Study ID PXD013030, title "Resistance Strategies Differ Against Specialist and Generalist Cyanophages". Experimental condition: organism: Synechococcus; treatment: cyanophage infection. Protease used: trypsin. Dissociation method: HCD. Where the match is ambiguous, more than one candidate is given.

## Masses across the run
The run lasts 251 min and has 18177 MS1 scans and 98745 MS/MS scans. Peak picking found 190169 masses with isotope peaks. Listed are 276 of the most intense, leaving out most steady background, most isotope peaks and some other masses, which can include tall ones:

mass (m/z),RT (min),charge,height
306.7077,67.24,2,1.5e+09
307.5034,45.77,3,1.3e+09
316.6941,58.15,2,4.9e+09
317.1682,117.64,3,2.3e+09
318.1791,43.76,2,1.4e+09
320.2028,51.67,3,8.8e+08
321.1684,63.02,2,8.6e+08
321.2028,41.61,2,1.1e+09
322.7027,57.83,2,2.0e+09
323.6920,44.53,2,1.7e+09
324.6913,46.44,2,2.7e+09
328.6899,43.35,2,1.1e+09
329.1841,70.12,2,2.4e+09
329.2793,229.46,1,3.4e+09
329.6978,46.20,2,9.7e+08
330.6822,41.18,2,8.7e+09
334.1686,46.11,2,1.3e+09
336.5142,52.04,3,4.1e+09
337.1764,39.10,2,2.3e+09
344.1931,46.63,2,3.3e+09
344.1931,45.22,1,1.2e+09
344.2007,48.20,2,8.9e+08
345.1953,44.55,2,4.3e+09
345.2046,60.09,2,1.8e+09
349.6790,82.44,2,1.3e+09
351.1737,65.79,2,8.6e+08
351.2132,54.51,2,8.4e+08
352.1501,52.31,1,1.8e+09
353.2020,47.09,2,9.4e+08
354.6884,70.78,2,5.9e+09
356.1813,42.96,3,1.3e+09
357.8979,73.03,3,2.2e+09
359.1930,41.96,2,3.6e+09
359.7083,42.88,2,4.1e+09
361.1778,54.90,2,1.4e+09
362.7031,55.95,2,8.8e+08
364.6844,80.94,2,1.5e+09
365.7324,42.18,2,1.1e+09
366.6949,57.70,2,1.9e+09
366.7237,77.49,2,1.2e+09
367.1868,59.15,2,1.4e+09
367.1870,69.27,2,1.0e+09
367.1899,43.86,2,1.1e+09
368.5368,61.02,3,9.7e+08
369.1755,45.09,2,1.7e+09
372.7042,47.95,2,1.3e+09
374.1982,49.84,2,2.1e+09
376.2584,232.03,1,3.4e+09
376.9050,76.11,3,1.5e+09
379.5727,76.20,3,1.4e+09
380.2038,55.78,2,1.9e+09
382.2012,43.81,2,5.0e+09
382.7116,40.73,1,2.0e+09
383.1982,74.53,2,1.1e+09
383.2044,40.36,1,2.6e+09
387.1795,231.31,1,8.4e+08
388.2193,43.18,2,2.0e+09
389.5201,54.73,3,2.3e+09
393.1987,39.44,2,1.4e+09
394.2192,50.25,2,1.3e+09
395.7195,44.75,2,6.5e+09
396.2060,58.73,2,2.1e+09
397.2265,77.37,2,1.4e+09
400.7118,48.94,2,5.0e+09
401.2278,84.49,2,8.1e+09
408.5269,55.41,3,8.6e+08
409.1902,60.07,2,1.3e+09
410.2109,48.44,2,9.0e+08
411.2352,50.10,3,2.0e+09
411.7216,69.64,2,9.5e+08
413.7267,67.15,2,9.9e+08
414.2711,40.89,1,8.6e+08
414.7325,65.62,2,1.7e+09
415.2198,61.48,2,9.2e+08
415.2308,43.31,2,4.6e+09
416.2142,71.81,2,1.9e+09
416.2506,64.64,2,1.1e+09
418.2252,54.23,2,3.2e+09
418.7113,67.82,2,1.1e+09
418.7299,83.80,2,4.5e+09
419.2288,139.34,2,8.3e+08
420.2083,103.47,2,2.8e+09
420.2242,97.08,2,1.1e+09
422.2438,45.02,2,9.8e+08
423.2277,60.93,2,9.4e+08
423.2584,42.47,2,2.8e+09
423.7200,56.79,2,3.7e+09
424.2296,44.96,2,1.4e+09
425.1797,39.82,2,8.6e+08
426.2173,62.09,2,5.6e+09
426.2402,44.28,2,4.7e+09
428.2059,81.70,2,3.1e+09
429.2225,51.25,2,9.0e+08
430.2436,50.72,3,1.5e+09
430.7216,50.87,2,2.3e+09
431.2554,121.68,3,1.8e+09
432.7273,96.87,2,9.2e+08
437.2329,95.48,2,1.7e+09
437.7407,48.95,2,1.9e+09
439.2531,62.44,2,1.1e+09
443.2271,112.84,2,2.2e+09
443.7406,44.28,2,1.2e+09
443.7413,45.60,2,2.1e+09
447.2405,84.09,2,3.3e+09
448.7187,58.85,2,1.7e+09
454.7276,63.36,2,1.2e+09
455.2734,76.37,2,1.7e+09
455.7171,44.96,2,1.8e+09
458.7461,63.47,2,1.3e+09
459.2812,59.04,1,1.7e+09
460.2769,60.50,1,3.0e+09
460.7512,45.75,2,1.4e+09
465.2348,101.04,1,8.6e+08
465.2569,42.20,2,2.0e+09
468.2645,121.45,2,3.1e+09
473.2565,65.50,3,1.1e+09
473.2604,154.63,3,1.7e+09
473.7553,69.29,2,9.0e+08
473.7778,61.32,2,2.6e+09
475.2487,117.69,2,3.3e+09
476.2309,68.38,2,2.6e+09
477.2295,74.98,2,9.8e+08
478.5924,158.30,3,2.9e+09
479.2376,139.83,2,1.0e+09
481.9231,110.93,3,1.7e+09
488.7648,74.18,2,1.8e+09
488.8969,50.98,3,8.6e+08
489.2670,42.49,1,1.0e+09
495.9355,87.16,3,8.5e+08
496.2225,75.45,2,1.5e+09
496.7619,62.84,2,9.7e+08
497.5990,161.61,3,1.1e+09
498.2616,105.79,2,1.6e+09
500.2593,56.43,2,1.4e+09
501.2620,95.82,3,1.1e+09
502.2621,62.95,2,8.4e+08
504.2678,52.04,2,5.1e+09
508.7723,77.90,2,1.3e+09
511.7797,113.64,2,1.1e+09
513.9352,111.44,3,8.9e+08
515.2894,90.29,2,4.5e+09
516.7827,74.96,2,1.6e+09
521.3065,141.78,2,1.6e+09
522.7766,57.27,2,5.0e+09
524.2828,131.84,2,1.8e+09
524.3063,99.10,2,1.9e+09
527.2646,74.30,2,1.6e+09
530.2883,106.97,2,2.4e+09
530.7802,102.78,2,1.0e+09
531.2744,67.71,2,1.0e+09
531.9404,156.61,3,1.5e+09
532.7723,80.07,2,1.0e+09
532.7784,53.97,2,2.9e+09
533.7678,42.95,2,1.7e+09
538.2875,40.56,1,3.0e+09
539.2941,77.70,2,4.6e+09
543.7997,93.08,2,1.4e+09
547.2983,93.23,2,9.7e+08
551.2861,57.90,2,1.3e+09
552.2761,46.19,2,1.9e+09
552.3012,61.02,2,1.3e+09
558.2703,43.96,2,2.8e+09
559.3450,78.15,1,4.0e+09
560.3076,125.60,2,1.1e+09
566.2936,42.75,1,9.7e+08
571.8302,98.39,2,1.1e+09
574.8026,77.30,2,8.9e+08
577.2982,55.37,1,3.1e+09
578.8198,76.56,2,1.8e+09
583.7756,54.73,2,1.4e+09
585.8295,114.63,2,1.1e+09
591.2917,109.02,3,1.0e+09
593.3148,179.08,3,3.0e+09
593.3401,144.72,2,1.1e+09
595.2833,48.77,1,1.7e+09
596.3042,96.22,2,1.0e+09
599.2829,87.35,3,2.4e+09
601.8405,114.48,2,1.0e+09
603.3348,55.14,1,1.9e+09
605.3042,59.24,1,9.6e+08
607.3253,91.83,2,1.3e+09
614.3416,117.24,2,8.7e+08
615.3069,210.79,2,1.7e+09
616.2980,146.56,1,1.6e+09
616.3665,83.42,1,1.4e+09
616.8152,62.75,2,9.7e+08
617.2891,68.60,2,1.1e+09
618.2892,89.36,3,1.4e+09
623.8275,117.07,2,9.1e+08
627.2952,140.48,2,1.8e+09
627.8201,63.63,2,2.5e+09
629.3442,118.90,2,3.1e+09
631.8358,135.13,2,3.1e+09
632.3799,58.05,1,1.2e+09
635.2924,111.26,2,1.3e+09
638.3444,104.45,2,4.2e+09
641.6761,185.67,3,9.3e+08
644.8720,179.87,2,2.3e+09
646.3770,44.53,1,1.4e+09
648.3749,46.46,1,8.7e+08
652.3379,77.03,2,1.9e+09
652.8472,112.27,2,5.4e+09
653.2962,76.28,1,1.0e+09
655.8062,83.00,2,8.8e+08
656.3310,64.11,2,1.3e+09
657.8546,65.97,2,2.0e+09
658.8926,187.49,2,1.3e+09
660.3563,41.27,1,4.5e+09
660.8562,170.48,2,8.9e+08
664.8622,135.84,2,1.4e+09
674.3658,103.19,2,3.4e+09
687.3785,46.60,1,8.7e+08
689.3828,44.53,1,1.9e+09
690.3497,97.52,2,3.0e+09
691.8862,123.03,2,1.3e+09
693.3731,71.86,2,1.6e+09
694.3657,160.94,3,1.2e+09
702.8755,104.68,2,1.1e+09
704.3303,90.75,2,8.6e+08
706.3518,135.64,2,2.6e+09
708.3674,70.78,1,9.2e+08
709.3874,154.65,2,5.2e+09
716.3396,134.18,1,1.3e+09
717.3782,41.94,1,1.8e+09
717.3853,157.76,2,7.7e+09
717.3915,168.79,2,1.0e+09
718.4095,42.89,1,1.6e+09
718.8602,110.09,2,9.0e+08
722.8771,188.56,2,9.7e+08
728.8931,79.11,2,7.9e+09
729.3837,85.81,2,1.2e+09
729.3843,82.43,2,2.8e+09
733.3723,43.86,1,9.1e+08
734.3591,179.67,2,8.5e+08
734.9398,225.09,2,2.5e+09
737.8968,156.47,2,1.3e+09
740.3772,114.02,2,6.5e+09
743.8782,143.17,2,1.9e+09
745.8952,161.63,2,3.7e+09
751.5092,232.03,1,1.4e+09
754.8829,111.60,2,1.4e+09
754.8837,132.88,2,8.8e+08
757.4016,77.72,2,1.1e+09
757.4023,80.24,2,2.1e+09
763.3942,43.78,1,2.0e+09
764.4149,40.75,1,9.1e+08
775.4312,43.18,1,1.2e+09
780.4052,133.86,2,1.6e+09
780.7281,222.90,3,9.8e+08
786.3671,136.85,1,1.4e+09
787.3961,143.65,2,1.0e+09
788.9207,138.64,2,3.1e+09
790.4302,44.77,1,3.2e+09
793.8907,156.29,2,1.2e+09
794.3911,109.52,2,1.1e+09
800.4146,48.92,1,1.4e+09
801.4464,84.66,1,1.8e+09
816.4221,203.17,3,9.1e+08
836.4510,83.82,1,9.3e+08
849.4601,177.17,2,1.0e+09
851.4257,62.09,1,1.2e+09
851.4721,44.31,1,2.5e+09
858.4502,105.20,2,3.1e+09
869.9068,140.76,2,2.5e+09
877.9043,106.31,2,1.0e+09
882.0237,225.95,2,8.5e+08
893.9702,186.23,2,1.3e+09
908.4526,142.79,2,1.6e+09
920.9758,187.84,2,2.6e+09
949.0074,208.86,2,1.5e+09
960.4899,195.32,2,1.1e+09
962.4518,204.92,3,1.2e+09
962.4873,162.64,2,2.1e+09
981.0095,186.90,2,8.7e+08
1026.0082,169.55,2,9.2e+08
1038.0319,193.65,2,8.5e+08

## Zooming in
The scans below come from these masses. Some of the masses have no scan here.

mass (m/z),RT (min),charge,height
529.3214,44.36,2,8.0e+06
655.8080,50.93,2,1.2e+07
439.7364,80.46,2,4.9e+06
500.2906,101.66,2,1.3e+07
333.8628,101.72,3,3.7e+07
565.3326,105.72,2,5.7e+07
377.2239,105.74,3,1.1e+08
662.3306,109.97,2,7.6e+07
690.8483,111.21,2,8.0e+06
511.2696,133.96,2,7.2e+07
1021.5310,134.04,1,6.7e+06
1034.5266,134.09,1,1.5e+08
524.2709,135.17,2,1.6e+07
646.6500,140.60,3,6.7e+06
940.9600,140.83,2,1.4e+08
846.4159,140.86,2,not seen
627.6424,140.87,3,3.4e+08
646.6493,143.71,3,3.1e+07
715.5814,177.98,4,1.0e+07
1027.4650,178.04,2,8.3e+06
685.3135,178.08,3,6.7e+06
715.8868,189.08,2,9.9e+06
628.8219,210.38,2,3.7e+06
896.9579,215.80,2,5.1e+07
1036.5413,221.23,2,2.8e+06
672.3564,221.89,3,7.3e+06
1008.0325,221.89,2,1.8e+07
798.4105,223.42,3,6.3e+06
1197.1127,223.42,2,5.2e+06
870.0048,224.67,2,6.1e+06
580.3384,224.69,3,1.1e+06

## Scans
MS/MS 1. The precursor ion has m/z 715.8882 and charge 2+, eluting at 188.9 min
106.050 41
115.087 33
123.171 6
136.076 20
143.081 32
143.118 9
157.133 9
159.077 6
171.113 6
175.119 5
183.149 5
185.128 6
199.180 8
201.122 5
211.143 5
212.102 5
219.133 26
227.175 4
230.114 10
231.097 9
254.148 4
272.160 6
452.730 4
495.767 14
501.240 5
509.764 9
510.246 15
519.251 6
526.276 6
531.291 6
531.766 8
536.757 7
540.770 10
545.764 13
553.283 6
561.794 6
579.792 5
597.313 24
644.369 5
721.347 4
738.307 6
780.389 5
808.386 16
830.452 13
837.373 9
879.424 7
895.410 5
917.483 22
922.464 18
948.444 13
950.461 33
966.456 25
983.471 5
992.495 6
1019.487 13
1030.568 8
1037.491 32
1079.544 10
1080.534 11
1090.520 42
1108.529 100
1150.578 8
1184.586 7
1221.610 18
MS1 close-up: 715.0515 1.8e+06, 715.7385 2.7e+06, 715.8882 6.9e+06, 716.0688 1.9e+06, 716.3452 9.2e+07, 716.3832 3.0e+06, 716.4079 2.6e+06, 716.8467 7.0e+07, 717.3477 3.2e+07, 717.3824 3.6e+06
Proposed peptide: AVTELSWIDQIR
Match probability: 90%
Marked peaks: a2 143.118 | b2 171.113 | y1 175.119 | b3-18 254.148 | b3 272.160 | y4 531.291 | y5 644.369 | y6 830.452 | y7 917.483 | y8 1030.568

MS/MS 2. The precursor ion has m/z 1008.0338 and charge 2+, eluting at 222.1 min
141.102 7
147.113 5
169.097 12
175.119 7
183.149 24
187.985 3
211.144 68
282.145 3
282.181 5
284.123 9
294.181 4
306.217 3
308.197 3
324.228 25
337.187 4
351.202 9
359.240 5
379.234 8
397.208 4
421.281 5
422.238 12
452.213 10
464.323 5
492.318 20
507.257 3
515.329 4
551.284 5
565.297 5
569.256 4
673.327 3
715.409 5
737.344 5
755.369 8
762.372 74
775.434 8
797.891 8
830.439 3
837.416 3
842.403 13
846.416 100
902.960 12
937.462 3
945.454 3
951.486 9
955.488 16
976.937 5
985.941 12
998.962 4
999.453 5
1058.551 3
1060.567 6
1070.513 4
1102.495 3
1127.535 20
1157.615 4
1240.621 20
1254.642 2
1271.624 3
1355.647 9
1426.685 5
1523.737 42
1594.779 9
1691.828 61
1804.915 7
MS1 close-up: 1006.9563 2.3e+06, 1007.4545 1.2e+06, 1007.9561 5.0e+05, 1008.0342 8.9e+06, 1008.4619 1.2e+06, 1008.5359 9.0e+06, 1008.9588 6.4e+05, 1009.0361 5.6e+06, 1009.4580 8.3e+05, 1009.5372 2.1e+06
Proposed peptide: IPIPAPADLGDLSGFEAGFK
Match probability: 90%
Marked peaks: int. PA-28 141.102 | y1 147.113 | int. PA 169.097 | a2 183.149 | b2 211.144 | int. IPA 282.181 | int. PAD 284.123 | y2 294.181 | b3-18 306.217 | int. PIP 308.197 | b3 324.228 | int. PAPA 337.187 | y3 351.202 | int. PIPA 379.234 | int. PADL 397.208 | b4 421.281 | y4 422.238 | int. PAPAD 452.213 | a5 464.323 | b5 492.318 | y5 551.284 | int. PAPADL 565.297 | int. PADLGD 569.256 | y7 755.369 | y15^2+ 762.372 | b8 775.434 | y16^2+ 797.891 | y17-18^2+ 837.416 | y8 842.403 | y17^2+ 846.416 | y18^2+ 902.960 | y19^2+ 951.486 | y9 955.488 | b11 1060.567 | y10 1070.513 | y11 1127.535 | y12 1240.621 | y13 1355.647 | y14 1426.685 | y15 1523.737 | y16 1594.779 | y17 1691.828 | y18 1804.915

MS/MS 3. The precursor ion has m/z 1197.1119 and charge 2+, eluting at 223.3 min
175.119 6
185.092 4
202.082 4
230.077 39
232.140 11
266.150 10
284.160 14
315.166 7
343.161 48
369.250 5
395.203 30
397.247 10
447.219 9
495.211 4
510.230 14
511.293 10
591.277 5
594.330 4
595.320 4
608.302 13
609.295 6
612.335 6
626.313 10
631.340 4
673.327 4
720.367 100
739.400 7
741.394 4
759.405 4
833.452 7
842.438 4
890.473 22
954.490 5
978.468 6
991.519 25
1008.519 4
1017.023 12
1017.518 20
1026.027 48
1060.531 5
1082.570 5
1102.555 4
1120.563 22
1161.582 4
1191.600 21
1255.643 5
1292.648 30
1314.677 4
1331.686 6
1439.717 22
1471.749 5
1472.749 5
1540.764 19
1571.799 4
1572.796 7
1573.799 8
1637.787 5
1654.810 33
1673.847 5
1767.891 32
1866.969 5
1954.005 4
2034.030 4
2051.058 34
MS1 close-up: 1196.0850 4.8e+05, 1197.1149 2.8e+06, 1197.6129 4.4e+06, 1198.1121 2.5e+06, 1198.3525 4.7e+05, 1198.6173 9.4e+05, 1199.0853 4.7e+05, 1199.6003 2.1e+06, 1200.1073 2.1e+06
Proposed peptide: NDIPSVLNTFTAETGLPIDYGR
Match probability: 90%
Marked peaks: y1 175.119 | int. PS 185.092 | a2 202.082 | b2 230.077 | y2 232.140 | int. PSV-18 266.150 | int. PSV 284.160 | a3 315.166 | b3 343.161 | y3 395.203 | int. IPSV 397.247 | y4 510.230 | b6-18 608.302 | int. PSVLNT 612.335 | b6 626.313 | y6 720.367 | b7 739.400 | y7 833.452 | y8 890.473 | b9 954.490 | y9 991.519 | y19-18^2+ 1017.023 | y19-17^2+ 1017.518 | y19^2+ 1026.027 | y20^2+ 1082.570 | y10-18 1102.555 | y10 1120.563 | y11 1191.600 | b12-18 1255.643 | y12 1292.648 | y13 1439.717 | y14 1540.764 | y15-17 1637.787 | y15 1654.810 | b16 1673.847 | y16 1767.891 | y17 1866.969 | y18 1954.005 | y19-17 2034.030 | y19 2051.058

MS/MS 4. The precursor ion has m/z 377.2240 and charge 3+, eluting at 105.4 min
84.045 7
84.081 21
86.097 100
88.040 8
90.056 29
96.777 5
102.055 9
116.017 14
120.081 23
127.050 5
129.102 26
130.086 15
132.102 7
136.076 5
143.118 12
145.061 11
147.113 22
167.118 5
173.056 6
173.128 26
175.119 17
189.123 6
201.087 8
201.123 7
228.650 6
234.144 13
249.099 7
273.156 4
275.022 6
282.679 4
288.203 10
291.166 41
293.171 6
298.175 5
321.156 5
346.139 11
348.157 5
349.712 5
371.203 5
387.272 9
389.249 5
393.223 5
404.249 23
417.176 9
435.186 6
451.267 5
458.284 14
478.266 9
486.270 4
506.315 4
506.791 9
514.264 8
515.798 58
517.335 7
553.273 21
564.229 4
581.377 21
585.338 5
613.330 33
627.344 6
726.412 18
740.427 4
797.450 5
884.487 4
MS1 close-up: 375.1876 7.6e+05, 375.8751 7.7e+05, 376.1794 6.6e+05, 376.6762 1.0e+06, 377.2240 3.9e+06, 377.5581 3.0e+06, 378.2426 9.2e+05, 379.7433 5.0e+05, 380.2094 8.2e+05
Proposed peptide: VDRLELLGSK
Match probability: 99%
Marked peaks: imm(E-18) 84.045 | imm(K-17) 84.081 | imm(L/I) 86.097 | imm(D) 88.040 | imm(E) 102.055 | int. GS-18 127.050 | y1-18 129.102 | y1-17 130.086 | int. GS 145.061 | y1 147.113 | y2 234.144 | y3-18 273.156 | y3 291.166 | b3 371.203 | y4 404.249 | y8^2+ 458.284 | y9-18^2+ 506.791 | int. DRLE 514.264 | y9^2+ 515.798 | y5 517.335 | a5 585.338 | b5 613.330 | b6 726.412

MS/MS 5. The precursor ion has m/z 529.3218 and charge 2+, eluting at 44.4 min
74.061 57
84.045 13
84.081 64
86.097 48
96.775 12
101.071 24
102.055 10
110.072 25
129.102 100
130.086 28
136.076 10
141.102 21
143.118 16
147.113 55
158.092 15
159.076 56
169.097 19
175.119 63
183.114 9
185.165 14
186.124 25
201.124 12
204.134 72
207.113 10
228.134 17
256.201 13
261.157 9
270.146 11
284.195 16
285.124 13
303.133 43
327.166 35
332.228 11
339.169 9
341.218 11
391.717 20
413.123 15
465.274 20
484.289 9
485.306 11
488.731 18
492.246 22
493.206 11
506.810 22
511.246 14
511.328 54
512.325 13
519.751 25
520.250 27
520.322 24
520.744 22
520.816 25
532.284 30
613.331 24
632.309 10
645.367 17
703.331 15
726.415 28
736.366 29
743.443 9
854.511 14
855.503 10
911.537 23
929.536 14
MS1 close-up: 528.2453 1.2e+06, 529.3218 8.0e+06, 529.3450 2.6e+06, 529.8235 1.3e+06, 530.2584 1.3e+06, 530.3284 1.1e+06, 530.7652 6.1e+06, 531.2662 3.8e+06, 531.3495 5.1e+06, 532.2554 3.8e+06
Proposed peptide: IVRDELK(cam)K
Match probability: 60%
Marked peaks: imm(E-18) 84.045 | imm(K-17) 84.081 | imm(L/I) 86.097 | imm(E) 102.055 | y1-18 129.102 | y1-17 130.086 | y1 147.113 | a2 185.165 | y2 332.228 | b4 484.289 | p-18^2+ 520.322 | b5 613.331 | b6 726.415 | b7 911.537

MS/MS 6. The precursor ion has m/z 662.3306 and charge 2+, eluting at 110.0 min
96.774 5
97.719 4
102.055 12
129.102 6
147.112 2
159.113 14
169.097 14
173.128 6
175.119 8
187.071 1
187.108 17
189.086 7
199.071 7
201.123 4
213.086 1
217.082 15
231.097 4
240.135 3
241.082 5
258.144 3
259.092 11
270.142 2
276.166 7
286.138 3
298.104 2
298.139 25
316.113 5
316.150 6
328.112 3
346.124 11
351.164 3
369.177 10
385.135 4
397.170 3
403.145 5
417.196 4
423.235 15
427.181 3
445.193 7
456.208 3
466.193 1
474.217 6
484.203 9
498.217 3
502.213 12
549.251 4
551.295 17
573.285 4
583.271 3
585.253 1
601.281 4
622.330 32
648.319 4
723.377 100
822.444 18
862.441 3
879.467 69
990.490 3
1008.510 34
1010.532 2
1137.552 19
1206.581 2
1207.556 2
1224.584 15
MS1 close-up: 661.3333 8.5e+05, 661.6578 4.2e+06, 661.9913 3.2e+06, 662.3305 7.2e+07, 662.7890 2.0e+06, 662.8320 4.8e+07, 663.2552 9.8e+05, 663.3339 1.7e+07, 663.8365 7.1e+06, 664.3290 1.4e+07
Proposed peptide: VSEEGVTAQFTR
Match probability: 99%
Marked peaks: imm(E) 102.055 | a2 159.113 | b2-18 169.097 | int. VT-28 173.128 | y1 175.119 | int. EG 187.071 | b2 187.108 | int. SE-28 189.086 | int. SE-18 199.071 | int. VT 201.123 | int. SE 217.082 | int. EE-28 231.097 | int. GVT-18 240.135 | int. EE-18 241.082 | int. GVT 258.144 | int. EE 259.092 | y2 276.166 | int. EGV 286.138 | int. EEG-18 298.104 | b3-18 298.139 | int. EEG 316.113 | b3 316.150 | int. SEE-18 328.112 | int. SEE 346.124 | int. SEEG 403.145 | a4 417.196 | y3 423.235 | b4-18 427.181 | b4 445.193 | a5 474.217 | b5-18 484.203 | b5 502.213 | y4 551.295 | a6 573.285 | b6-18 583.271 | b6 601.281 | y5 622.330 | y6 723.377 | y7 822.444 | y8-17 862.441 | y8 879.467 | y9-18 990.490 | y9 1008.510 | y10 1137.552 | y11-18 1206.581 | y11-17 1207.556 | y11 1224.584

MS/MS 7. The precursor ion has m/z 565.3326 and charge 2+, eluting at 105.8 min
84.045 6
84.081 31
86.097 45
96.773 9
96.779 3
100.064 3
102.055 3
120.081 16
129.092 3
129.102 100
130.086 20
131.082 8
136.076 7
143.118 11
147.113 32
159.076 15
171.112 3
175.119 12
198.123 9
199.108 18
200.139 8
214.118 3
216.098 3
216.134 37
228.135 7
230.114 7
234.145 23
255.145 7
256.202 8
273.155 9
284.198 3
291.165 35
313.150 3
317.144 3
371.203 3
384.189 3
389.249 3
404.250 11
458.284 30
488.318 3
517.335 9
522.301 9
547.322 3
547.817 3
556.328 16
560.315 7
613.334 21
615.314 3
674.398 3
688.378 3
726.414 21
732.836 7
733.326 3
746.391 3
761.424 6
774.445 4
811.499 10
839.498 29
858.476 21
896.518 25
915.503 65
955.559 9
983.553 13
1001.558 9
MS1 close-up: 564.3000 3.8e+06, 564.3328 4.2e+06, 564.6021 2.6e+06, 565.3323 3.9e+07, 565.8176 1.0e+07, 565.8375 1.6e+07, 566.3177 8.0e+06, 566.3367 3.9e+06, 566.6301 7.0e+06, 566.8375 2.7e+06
The same neutral mass as scan 4, at another charge and at about the same time. The peaks in common include that scan's b5, b6, y1, y2, y3, y4, y5 and y8^2+.
Proposed peptide: VDRLELLGSK
Match probability: 99%
Marked peaks: imm(E-18) 84.045 | imm(K-17) 84.081 | imm(L/I) 86.097 | imm(E) 102.055 | y1-18 129.102 | y1-17 130.086 | int. LG-28 143.118 | y1 147.113 | int. LG 171.112 | y2-18 216.134 | y2 234.145 | y3-18 273.155 | int. LLG 284.198 | y3 291.165 | b3 371.203 | y4 404.250 | y8^2+ 458.284 | y5 517.335 | p-18^2+ 556.328 | b5 613.334 | b6 726.414 | a7 811.499 | b7 839.498 | b8 896.518 | a9 955.559 | b9 983.553

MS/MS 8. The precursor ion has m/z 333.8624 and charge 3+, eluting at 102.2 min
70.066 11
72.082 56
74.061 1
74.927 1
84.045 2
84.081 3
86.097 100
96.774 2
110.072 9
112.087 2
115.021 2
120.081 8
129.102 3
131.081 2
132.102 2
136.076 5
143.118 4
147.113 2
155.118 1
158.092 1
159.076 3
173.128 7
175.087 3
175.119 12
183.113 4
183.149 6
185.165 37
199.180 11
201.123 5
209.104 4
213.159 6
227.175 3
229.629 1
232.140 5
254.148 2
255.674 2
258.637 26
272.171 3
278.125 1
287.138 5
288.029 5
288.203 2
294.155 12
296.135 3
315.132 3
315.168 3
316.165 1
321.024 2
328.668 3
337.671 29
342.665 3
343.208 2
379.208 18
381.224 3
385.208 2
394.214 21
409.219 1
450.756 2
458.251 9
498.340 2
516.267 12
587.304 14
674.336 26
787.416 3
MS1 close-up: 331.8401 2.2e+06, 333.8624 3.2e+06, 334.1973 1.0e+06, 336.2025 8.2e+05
Proposed peptide: VILSAHFGR
Match probability: 99%
Marked peaks: imm(V) 72.082 | imm(L/I) 86.097 | imm(H) 110.072 | imm(R-17) 112.087 | imm(F) 120.081 | int. SA-28 131.081 | y1-17 158.092 | int. SA 159.076 | int. LS-28 173.128 | y1 175.119 | int. LS-18 183.113 | a2 185.165 | int. IL-28 199.180 | int. LS 201.123 | int. AH 209.104 | b2 213.159 | int. IL 227.175 | y2 232.140 | y4^2+ 258.637 | int. SAH-18 278.125 | y5^2+ 294.155 | int. SAH 296.135 | y6-18^2+ 328.668 | y6^2+ 337.671 | y3 379.208 | y7-18^2+ 385.208 | y7^2+ 394.214 | int. LSAH 409.219 | y8^2+ 450.756 | y4 516.267 | y5 587.304 | y6 674.336 | y7 787.416

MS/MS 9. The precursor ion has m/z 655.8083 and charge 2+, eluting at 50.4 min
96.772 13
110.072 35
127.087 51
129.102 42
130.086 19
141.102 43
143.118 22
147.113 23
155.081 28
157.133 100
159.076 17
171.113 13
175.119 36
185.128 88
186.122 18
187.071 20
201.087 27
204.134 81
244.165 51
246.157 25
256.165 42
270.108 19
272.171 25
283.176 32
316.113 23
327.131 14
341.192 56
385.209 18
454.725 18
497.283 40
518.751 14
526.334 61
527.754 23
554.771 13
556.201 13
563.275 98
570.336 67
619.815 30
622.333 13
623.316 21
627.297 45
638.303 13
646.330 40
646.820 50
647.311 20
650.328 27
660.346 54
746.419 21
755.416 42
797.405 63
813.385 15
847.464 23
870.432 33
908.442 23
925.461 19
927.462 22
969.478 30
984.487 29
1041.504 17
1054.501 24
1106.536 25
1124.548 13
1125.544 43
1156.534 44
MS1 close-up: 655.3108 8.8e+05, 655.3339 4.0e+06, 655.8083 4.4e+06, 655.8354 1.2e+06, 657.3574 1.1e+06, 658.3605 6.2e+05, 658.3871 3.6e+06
Proposed peptide: DAEM(ox)TGYPGKPK via the M+1 peak
Match probability: 90%
Marked peaks: y1-18 129.102 | y1-17 130.086 | y1 147.113 | a2 159.076 | b2 187.071 | y2 244.165 | b3 316.113 | y5 526.334 | y7 746.419 | y8 847.464

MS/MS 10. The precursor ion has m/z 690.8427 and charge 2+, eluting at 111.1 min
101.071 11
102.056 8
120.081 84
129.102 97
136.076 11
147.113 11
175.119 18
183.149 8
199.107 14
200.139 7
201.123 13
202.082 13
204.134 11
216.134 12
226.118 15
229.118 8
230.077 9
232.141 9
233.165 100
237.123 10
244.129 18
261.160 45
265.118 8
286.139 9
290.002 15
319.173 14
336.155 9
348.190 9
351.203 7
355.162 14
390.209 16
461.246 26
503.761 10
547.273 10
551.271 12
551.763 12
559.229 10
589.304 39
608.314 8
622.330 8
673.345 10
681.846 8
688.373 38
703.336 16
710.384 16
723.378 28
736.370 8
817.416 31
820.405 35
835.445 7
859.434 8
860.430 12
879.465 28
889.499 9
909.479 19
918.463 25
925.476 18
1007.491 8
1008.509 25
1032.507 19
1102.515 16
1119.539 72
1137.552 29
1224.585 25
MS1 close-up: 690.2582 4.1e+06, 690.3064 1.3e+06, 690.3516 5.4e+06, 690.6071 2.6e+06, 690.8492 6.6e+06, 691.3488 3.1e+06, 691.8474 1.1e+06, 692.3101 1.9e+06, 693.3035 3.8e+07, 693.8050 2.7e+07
Relative to scan 6, this peptide measures about 57.02 Da heavier. The peaks in common include scan 6's y1, y5, y6, y8, y9, y10 and y11. Shifted by that mass: that scan's b2 to 244.129, b5 to 559.229.
Proposed peptide: (cam)-VSEEGVTAQFTR
Match probability: 85%
Marked peaks: imm(Q) 101.071 | imm(E) 102.056 | imm(F) 120.081 | a1 129.102 | y1 175.119 | a2 216.134 | b2-18 226.118 | b2 244.129 | int. EGV 286.139 | b3-18 355.162 | b5 559.229 | y5 622.330 | y6 723.378 | y8 879.465 | y9 1008.509 | y10-18 1119.539 | y10 1137.552 | y11 1224.585

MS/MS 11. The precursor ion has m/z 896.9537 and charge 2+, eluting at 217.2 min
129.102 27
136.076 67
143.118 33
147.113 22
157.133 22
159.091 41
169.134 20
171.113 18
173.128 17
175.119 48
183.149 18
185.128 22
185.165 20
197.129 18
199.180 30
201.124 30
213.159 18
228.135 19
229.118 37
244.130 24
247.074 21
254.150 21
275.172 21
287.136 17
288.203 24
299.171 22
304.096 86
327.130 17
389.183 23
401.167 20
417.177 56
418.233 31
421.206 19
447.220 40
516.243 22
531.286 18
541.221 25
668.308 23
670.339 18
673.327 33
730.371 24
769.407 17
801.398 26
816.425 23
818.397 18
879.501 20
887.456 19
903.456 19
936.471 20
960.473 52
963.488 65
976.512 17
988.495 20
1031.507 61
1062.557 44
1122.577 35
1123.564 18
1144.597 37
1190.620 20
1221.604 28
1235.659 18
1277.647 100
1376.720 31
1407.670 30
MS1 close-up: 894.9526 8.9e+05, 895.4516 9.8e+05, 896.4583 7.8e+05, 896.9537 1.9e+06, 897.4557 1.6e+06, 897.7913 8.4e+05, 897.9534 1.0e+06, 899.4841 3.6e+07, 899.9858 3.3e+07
Proposed peptide: DMGLVSQVFDQDVLAR
Match probability: 90%
Marked peaks: y1 175.119 | b2 247.074 | b3 304.096 | a4 389.183 | b4 417.177 | b5 516.243 | y7 816.425 | y8 963.488 | y9 1062.557 | y10 1190.620 | y11 1277.647 | y12 1376.720

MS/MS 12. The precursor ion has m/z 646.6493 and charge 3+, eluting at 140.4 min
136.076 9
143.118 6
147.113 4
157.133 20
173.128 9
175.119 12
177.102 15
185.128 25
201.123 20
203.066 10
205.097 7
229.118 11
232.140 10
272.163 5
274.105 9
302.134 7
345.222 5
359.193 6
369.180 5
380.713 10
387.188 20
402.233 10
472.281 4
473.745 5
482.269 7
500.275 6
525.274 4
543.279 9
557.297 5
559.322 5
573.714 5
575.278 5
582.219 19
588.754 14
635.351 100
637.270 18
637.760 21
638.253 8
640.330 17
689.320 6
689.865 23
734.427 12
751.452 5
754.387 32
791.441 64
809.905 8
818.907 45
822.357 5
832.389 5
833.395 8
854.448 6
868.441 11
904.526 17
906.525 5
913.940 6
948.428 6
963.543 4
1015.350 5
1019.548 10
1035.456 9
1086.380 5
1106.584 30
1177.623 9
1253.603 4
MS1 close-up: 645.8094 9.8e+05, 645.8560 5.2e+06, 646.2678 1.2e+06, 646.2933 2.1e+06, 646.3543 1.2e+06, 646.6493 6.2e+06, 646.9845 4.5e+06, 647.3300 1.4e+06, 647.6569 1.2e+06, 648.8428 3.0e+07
Proposed peptide: SDVEEVYLAD(cam)RPANFR
Match probability: 55%
Marked peaks: imm(Y) 136.076 | y1 175.119 | b2 203.066 | b3 302.134 | y6^2+ 380.713 | y10^2+ 640.330 | y11^2+ 689.865 | y12^2+ 754.387 | y13-18^2+ 809.905 | y13^2+ 818.907 | b7 822.357 | y14^2+ 868.441

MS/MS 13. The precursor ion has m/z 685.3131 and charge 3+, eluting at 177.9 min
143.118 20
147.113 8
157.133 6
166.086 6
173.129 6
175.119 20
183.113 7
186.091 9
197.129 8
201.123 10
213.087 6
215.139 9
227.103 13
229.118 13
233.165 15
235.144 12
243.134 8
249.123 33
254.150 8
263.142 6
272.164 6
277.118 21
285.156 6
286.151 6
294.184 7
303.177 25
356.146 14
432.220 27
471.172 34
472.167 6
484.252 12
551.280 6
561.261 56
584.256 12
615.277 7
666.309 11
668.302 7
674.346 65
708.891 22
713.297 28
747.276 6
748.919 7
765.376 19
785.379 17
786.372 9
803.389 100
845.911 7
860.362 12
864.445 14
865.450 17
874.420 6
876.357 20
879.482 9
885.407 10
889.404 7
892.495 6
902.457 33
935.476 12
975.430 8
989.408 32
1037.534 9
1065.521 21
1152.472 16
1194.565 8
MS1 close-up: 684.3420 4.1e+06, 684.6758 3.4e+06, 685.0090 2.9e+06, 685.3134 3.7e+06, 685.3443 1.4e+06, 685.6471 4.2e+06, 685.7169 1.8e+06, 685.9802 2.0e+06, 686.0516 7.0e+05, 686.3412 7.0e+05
Proposed peptide: FEPEEDLEYVELEEQR
Match probability: 99%
Marked peaks: y1 175.119 | int. DL-28 201.123 | int. LE-28 215.139 | int. EP 227.103 | int. DL 229.118 | int. LE 243.134 | a2 249.123 | b2 277.118 | y2-17 286.151 | y2 303.177 | int. EPE 356.146 | y3 432.220 | int. PEED 471.172 | y4 561.261 | int. PEEDL 584.256 | y5 674.346 | int. PEEDLE 713.297 | b6 747.276 | y6-18 785.379 | y6 803.389 | b7 860.362 | y14^2+ 889.404 | y7 902.457 | b8 989.408 | y8 1065.521 | b9 1152.472 | y9 1194.565
Likely co-fragmented peptide: VGQQAPDFTATAVVDQEFK/3 at m/z 684.34, with y1 147.113 | b3 285.156 | b5 484.252 | y4 551.280 | y5 666.309 | y6 765.376 | y7 864.445

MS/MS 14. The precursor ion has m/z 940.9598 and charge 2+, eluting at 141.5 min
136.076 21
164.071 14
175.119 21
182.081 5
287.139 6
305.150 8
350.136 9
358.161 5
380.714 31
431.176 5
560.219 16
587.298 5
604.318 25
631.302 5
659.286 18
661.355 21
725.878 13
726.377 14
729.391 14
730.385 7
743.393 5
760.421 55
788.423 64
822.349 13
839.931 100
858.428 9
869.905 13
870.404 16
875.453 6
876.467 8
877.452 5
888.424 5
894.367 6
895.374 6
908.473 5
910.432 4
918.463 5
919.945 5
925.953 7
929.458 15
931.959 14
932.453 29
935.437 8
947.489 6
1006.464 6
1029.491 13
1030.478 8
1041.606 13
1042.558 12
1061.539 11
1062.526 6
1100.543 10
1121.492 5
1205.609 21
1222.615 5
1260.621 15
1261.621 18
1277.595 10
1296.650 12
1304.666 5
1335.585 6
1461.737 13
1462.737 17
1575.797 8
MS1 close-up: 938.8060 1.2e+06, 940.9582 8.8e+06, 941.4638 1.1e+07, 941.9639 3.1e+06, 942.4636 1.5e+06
Proposed peptide: SDVEEVYLADRPANFR
Match probability: 99%
Marked peaks: imm(Y) 136.076 | y1 175.119 | int. VEE 358.161 | b4 431.176 | b5 560.219 | y5-17 587.298 | y5 604.318 | b6 659.286 | y11^2+ 661.355 | y12^2+ 725.878 | y12^2+ 13C 726.377 | y6-17 743.393 | y6 760.421 | b7 822.349 | y14^2+ 839.931 | y7-17 858.428 | y7 875.453 | y8-17 929.458 | p-18^2+ 931.959 | p-17^2+ 932.453 | b8 935.437 | b9 1006.464 | b10 1121.492 | y10-17 1205.609 | y10 1222.615 | b11 1277.595 | y11-17 1304.666

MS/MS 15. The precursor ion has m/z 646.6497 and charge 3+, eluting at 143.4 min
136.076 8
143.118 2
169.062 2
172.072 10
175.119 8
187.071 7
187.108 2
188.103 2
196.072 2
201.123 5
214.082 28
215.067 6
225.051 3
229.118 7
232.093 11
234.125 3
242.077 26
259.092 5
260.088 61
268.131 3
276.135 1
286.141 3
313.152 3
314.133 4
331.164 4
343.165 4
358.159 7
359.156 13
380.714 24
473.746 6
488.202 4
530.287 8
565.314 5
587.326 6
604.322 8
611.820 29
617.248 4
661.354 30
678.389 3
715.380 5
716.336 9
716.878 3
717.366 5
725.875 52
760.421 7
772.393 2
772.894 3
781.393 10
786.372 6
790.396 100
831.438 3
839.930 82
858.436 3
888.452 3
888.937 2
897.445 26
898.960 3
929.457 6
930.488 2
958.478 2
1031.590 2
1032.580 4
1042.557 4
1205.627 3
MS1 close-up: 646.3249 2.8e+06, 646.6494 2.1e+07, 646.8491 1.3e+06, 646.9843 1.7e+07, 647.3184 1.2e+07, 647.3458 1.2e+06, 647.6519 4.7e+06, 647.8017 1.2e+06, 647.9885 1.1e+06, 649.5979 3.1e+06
Relative to scan 14, this peptide measures about 57.02 Da heavier. The peaks in common include scan 14's y1, y5, y6, y11^2+, y12^2+ and y14^2+. Moved by the same mass: scan 14's b4 to 488.202.
Proposed peptide: (cam)-SDVEEVYLADRPANFR
Match probability: 85%
Marked peaks: imm(Y) 136.076 | y1 175.119 | int. AD 187.071 | int. VE-28 201.123 | int. VE 229.118 | a2 232.093 | b2-18 242.077 | int. EE 259.092 | b2 260.088 | a3 331.164 | int. VEE 358.159 | b3 359.156 | y6^2+ 380.714 | y8^2+ 473.746 | b4 488.202 | y9^2+ 530.287 | y5 604.322 | y10^2+ 611.820 | y11^2+ 661.354 | b12^2+ 716.336 | y12-17^2+ 717.366 | y12^2+ 725.875 | y6 760.421 | y13-18^2+ 781.393 | y13^2+ 790.396 | y14^2+ 839.930 | y15-17^2+ 888.937 | y15^2+ 897.445 | y8-17 929.457

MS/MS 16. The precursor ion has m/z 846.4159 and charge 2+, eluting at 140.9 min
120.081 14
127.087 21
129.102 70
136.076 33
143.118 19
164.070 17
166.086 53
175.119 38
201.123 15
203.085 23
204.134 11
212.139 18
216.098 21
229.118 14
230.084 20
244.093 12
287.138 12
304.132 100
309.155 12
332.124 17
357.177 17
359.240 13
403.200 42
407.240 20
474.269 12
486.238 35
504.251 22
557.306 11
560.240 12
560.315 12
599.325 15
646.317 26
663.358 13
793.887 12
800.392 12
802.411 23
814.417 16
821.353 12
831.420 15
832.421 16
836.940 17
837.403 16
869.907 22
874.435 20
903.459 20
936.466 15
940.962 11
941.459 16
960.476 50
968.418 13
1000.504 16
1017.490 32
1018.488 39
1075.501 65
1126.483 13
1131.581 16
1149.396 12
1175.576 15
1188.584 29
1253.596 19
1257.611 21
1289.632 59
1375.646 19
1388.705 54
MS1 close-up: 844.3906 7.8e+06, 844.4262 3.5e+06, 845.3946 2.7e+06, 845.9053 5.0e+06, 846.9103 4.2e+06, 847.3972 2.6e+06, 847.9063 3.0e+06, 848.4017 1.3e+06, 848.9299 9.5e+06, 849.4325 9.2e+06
Proposed peptide: (cam)-VM(ox)VTIDGTGVGDDALR
Match probability: 90%
Marked peaks: a1 129.102 | y1 175.119 | int. VT 201.123 | int. GTG 216.098 | int. ID 229.118 | b2 304.132 | y3 359.240 | b3 403.200 | y4 474.269 | b4-18 486.238 | b4 504.251 | b5-18 599.325 | y6 646.317 | y8 802.411 | p-64^2+ 814.417 | p-18^2+ 837.403 | y9 903.459 | y10 960.476 | y11 1075.501 | y12 1188.584 | y13 1289.632 | y14 1388.705

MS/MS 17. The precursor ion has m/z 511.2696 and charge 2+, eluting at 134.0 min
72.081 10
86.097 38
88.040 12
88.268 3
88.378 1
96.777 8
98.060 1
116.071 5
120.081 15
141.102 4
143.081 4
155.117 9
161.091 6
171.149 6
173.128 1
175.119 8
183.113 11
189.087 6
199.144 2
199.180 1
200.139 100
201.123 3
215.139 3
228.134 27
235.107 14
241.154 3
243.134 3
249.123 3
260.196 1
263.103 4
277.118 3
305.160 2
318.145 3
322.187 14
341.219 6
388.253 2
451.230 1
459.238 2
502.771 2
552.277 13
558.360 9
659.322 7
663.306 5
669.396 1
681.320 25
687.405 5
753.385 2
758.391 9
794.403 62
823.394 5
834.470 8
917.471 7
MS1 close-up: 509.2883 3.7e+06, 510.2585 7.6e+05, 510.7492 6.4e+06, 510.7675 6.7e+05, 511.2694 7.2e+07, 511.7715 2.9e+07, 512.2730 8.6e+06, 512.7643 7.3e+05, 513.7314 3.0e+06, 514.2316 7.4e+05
Proposed peptide: NILETEFR
Match probability: 99%
Marked peaks: imm(L/I) 86.097 | imm(F) 120.081 | y1 175.119 | a2 200.139 | int. LE-28 215.139 | b2 228.134 | int. LE 243.134 | int. EF-28 249.123 | int. EF 277.118 | y2-17 305.160 | y2 322.187 | b3 341.219 | y3 451.230 | y4 552.277 | y5-18 663.306 | y5 681.320 | y6 794.403
Likely co-fragmented peptide: STFEGLGALK/2 at m/z 511.78, with b2 189.087 | y2 260.196 | y4 388.253 | y6 558.360 | y7 687.405 | y8 834.470

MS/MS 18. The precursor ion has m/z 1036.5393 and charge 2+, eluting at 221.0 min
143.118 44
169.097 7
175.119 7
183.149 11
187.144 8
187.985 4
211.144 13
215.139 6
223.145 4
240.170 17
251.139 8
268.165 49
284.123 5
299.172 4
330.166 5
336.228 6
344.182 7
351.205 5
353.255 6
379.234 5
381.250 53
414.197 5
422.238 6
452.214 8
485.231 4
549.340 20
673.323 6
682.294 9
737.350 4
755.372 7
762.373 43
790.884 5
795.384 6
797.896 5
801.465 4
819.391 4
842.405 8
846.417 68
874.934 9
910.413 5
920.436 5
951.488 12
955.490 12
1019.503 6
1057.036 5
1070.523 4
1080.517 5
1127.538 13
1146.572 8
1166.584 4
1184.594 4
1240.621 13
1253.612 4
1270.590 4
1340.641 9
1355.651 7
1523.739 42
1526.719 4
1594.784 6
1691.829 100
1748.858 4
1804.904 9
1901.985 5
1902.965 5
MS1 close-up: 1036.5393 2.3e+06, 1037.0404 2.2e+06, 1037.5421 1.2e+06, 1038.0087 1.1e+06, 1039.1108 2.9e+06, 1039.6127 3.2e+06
Relative to scan 2, this peptide measures about 57.01 Da heavier. Shared peaks include that scan's y15, y15^2+, y16, y16^2+, y17, y17^2+, y18 and y19^2+. Shifted by that mass: scan 2's b5 to 549.340.
Proposed peptide: (cam)-IPIPAPADLGDLSGFEAGFK
Match probability: 85%
Marked peaks: a1 143.118 | int. PA 169.097 | int. PI-28 183.149 | int. PI 211.144 | a2 240.170 | b2 268.165 | int. PAD 284.123 | y3 351.205 | a3 353.255 | int. PIPA 379.234 | b3 381.250 | y4 422.238 | int. PAPAD 452.214 | b5 549.340 | y7 755.372 | y15^2+ 762.373 | y16^2+ 797.896 | y8 842.405 | y17^2+ 846.417 | y19^2+ 951.488 | y9 955.490 | y10 1070.523 | y11 1127.538 | y12 1240.621 | y13 1355.651 | y15 1523.739 | y16 1594.784 | y17 1691.829 | y18 1804.904

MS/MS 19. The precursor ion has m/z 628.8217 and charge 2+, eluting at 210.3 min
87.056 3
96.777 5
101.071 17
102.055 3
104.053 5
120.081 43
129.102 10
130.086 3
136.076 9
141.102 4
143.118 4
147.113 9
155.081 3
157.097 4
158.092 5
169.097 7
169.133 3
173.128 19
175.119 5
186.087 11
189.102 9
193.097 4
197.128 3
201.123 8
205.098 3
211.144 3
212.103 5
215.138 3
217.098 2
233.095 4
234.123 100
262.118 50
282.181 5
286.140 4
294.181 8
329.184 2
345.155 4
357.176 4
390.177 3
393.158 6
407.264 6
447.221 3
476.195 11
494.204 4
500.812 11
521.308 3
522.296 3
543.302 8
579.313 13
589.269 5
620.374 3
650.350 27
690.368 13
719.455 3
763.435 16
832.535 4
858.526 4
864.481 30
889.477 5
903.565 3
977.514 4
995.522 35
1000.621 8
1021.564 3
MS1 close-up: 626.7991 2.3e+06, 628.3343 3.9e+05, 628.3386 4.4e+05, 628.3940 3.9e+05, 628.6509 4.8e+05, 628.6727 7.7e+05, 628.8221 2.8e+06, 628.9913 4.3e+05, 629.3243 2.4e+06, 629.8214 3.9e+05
Proposed peptide: (cam)-GFMTIAGDLFK
Match probability: 70%
Marked peaks: a1 87.056 | imm(M) 104.053 | imm(F) 120.081 | y1-18 129.102 | y1-17 130.086 | y1 147.113 | int. TI-18 197.128 | int. MT-28 205.098 | int. TI 215.138 | int. MT 233.095 | a2 234.123 | b2 262.118 | int. GDL 286.140 | y2 294.181 | int. IAGD 357.176 | b3 393.158 | y3 407.264 | b4-18 476.195 | b4 494.204 | y4 522.296 | y5 579.313 | y6 650.350 | y7 763.435 | y8 864.481 | y9-18 977.514 | y9 995.522

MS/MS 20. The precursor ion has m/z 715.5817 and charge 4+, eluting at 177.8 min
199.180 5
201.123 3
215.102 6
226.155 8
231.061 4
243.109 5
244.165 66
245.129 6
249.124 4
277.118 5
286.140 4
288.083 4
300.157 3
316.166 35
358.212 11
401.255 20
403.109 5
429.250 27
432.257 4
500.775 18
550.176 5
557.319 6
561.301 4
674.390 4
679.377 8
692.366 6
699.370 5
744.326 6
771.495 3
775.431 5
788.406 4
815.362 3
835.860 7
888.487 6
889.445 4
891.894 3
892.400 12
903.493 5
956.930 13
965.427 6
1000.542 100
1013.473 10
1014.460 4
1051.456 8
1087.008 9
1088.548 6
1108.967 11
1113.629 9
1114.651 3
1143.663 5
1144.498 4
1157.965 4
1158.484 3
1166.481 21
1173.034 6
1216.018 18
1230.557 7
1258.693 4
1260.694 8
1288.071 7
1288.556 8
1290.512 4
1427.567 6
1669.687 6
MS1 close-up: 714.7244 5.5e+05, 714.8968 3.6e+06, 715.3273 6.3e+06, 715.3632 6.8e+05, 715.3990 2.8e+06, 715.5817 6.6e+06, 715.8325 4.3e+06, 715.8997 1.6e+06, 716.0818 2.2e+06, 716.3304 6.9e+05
Proposed peptide: no peptide assigned
Seems to contain ions of: APFLPQTLEGLSR/2 at m/z 714.90, with b3 316.166 | b4 429.250 | y4 432.257 | y5 561.301 | y7 775.431 | y8 903.493 | y9 1000.542 | y10 1113.629 | y11 1260.694

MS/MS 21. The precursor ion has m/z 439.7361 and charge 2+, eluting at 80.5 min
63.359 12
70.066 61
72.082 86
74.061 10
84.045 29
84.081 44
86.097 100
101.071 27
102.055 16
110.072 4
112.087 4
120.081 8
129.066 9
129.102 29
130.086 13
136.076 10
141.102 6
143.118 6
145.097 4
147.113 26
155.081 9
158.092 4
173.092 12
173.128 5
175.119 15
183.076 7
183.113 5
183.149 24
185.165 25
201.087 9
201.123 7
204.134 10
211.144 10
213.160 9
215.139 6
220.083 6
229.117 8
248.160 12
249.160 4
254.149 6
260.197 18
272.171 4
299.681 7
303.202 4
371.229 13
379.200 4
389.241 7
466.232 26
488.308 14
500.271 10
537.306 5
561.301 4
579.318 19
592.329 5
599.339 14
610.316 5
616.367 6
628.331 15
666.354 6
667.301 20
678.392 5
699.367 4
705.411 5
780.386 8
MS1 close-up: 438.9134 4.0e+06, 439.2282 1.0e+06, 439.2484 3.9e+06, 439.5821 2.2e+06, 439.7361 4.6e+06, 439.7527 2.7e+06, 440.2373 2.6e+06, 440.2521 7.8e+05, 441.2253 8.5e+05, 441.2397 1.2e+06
Proposed peptide: EAVLSMTK
Match probability: 99%
Marked peaks: imm(V) 72.082 | imm(T) 74.061 | imm(E-18) 84.045 | imm(K-17) 84.081 | imm(L/I) 86.097 | a1 102.055 | y1-18 129.102 | y1-17 130.086 | y1 147.113 | a2 173.092 | b2-18 183.076 | b2 201.087 | y2 248.160 | int. AVLS 371.229 | y3 379.200 | y4 466.232 | b5 500.271 | y5-18 561.301 | y5 579.318

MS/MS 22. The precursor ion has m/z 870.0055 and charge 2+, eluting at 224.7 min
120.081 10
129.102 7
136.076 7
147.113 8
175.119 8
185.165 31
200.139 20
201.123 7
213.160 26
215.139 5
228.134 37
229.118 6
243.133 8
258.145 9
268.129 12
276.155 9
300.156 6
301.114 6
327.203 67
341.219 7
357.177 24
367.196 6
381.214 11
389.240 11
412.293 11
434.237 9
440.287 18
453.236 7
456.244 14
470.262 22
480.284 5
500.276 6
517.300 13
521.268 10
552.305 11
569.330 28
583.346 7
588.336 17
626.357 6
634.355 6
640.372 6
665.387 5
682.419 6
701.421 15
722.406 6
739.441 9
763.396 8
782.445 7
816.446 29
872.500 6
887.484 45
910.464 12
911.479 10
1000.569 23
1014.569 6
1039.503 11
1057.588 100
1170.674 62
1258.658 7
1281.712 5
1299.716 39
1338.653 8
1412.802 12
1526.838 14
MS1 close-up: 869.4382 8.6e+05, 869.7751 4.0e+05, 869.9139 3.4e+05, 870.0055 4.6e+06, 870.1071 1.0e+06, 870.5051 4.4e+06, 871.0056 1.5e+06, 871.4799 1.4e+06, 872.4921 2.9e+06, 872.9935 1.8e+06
Proposed peptide: VINLELGLADLAQIEK
Match probability: 99%
Marked peaks: y1-18 129.102 | y1 147.113 | a2 185.165 | int. IN-28 200.139 | int. DL-28 201.123 | b2 213.160 | int. LE-28 215.139 | int. IN 228.134 | int. DL 229.118 | int. LE 243.133 | y2-18 258.145 | y2 276.155 | int. ELG 300.156 | b3 327.203 | int. INL 341.219 | int. NLE 357.177 | y3 389.240 | a4 412.293 | b4 440.287 | int. INLE 470.262 | y4-17 500.276 | y4 517.300 | b5-17 552.305 | b5 569.330 | y5 588.336 | b6-17 665.387 | b6 682.419 | y6 701.421 | b7-17 722.406 | b7 739.441 | y7 816.446 | y8 887.484 | y9 1000.569 | y10 1057.588 | y11 1170.674 | y12-18 1281.712 | y12 1299.716 | y13 1412.802 | y14 1526.838

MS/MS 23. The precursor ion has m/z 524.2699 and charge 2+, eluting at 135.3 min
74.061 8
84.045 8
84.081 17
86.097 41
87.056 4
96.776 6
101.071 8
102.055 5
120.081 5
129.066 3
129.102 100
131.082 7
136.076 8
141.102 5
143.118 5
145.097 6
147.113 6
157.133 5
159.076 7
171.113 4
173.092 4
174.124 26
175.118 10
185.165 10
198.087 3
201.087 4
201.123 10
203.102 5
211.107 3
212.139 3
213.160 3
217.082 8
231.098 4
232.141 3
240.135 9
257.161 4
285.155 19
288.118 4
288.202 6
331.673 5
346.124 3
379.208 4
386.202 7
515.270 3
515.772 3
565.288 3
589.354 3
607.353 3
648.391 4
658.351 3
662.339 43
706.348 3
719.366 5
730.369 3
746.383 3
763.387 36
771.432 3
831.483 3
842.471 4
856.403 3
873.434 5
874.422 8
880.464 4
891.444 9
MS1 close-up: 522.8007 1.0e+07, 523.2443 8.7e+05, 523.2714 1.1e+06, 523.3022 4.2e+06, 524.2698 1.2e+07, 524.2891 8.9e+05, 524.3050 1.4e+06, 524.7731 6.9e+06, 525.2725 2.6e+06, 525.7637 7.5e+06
Proposed peptide: (cam)-VQTPWFGR
Match probability: 90%
Marked peaks: imm(T) 74.061 | imm(Q-17) 84.045 | imm(Q) 101.071 | imm(F) 120.081 | a1 129.102 | y1 175.118 | y2 232.141 | a2 257.161 | b2 285.155 | y5^2+ 331.673 | y3 379.208 | b3 386.202 | p-18^2+ 515.270 | p-18^2+ 13C 515.772 | y4 565.288 | y5 662.339 | y6 763.387 | b7-17 856.403 | y7-17 874.422 | y7 891.444

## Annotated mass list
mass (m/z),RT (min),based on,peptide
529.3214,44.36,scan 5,IVRDELK(cam)K (uncertain)
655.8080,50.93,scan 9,DAEM(ox)TGYPGKPK via the M+1 peak
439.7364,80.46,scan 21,EAVLSMTK
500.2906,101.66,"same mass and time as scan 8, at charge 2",VILSAHFGR
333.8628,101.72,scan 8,VILSAHFGR
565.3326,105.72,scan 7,VDRLELLGSK
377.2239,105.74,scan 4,VDRLELLGSK
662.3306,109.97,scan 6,VSEEGVTAQFTR
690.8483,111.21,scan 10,(cam)-VSEEGVTAQFTR
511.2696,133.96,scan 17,NILETEFR
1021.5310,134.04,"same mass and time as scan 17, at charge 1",NILETEFR
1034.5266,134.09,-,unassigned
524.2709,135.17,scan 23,(cam)-VQTPWFGR
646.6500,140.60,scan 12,SDVEEVYLAD(cam)RPANFR (uncertain)
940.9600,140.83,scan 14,SDVEEVYLADRPANFR
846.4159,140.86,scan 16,(cam)-VM(ox)VTIDGTGVGDDALR
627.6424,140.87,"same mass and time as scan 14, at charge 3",SDVEEVYLADRPANFR
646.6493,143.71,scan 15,(cam)-SDVEEVYLADRPANFR
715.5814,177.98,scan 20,unassigned
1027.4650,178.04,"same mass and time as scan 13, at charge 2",FEPEEDLEYVELEEQR
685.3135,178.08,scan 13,FEPEEDLEYVELEEQR
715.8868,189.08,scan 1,AVTELSWIDQIR
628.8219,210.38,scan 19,(cam)-GFMTIAGDLFK (uncertain)
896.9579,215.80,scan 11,DMGLVSQVFDQDVLAR
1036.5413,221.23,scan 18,(cam)-IPIPAPADLGDLSGFEAGFK
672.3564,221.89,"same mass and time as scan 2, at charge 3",IPIPAPADLGDLSGFEAGFK
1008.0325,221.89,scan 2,IPIPAPADLGDLSGFEAGFK
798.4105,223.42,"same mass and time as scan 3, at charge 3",NDIPSVLNTFTAETGLPIDYGR
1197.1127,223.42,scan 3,NDIPSVLNTFTAETGLPIDYGR
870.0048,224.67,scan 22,VINLELGLADLAQIEK
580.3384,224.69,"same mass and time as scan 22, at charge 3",VINLELGLADLAQIEK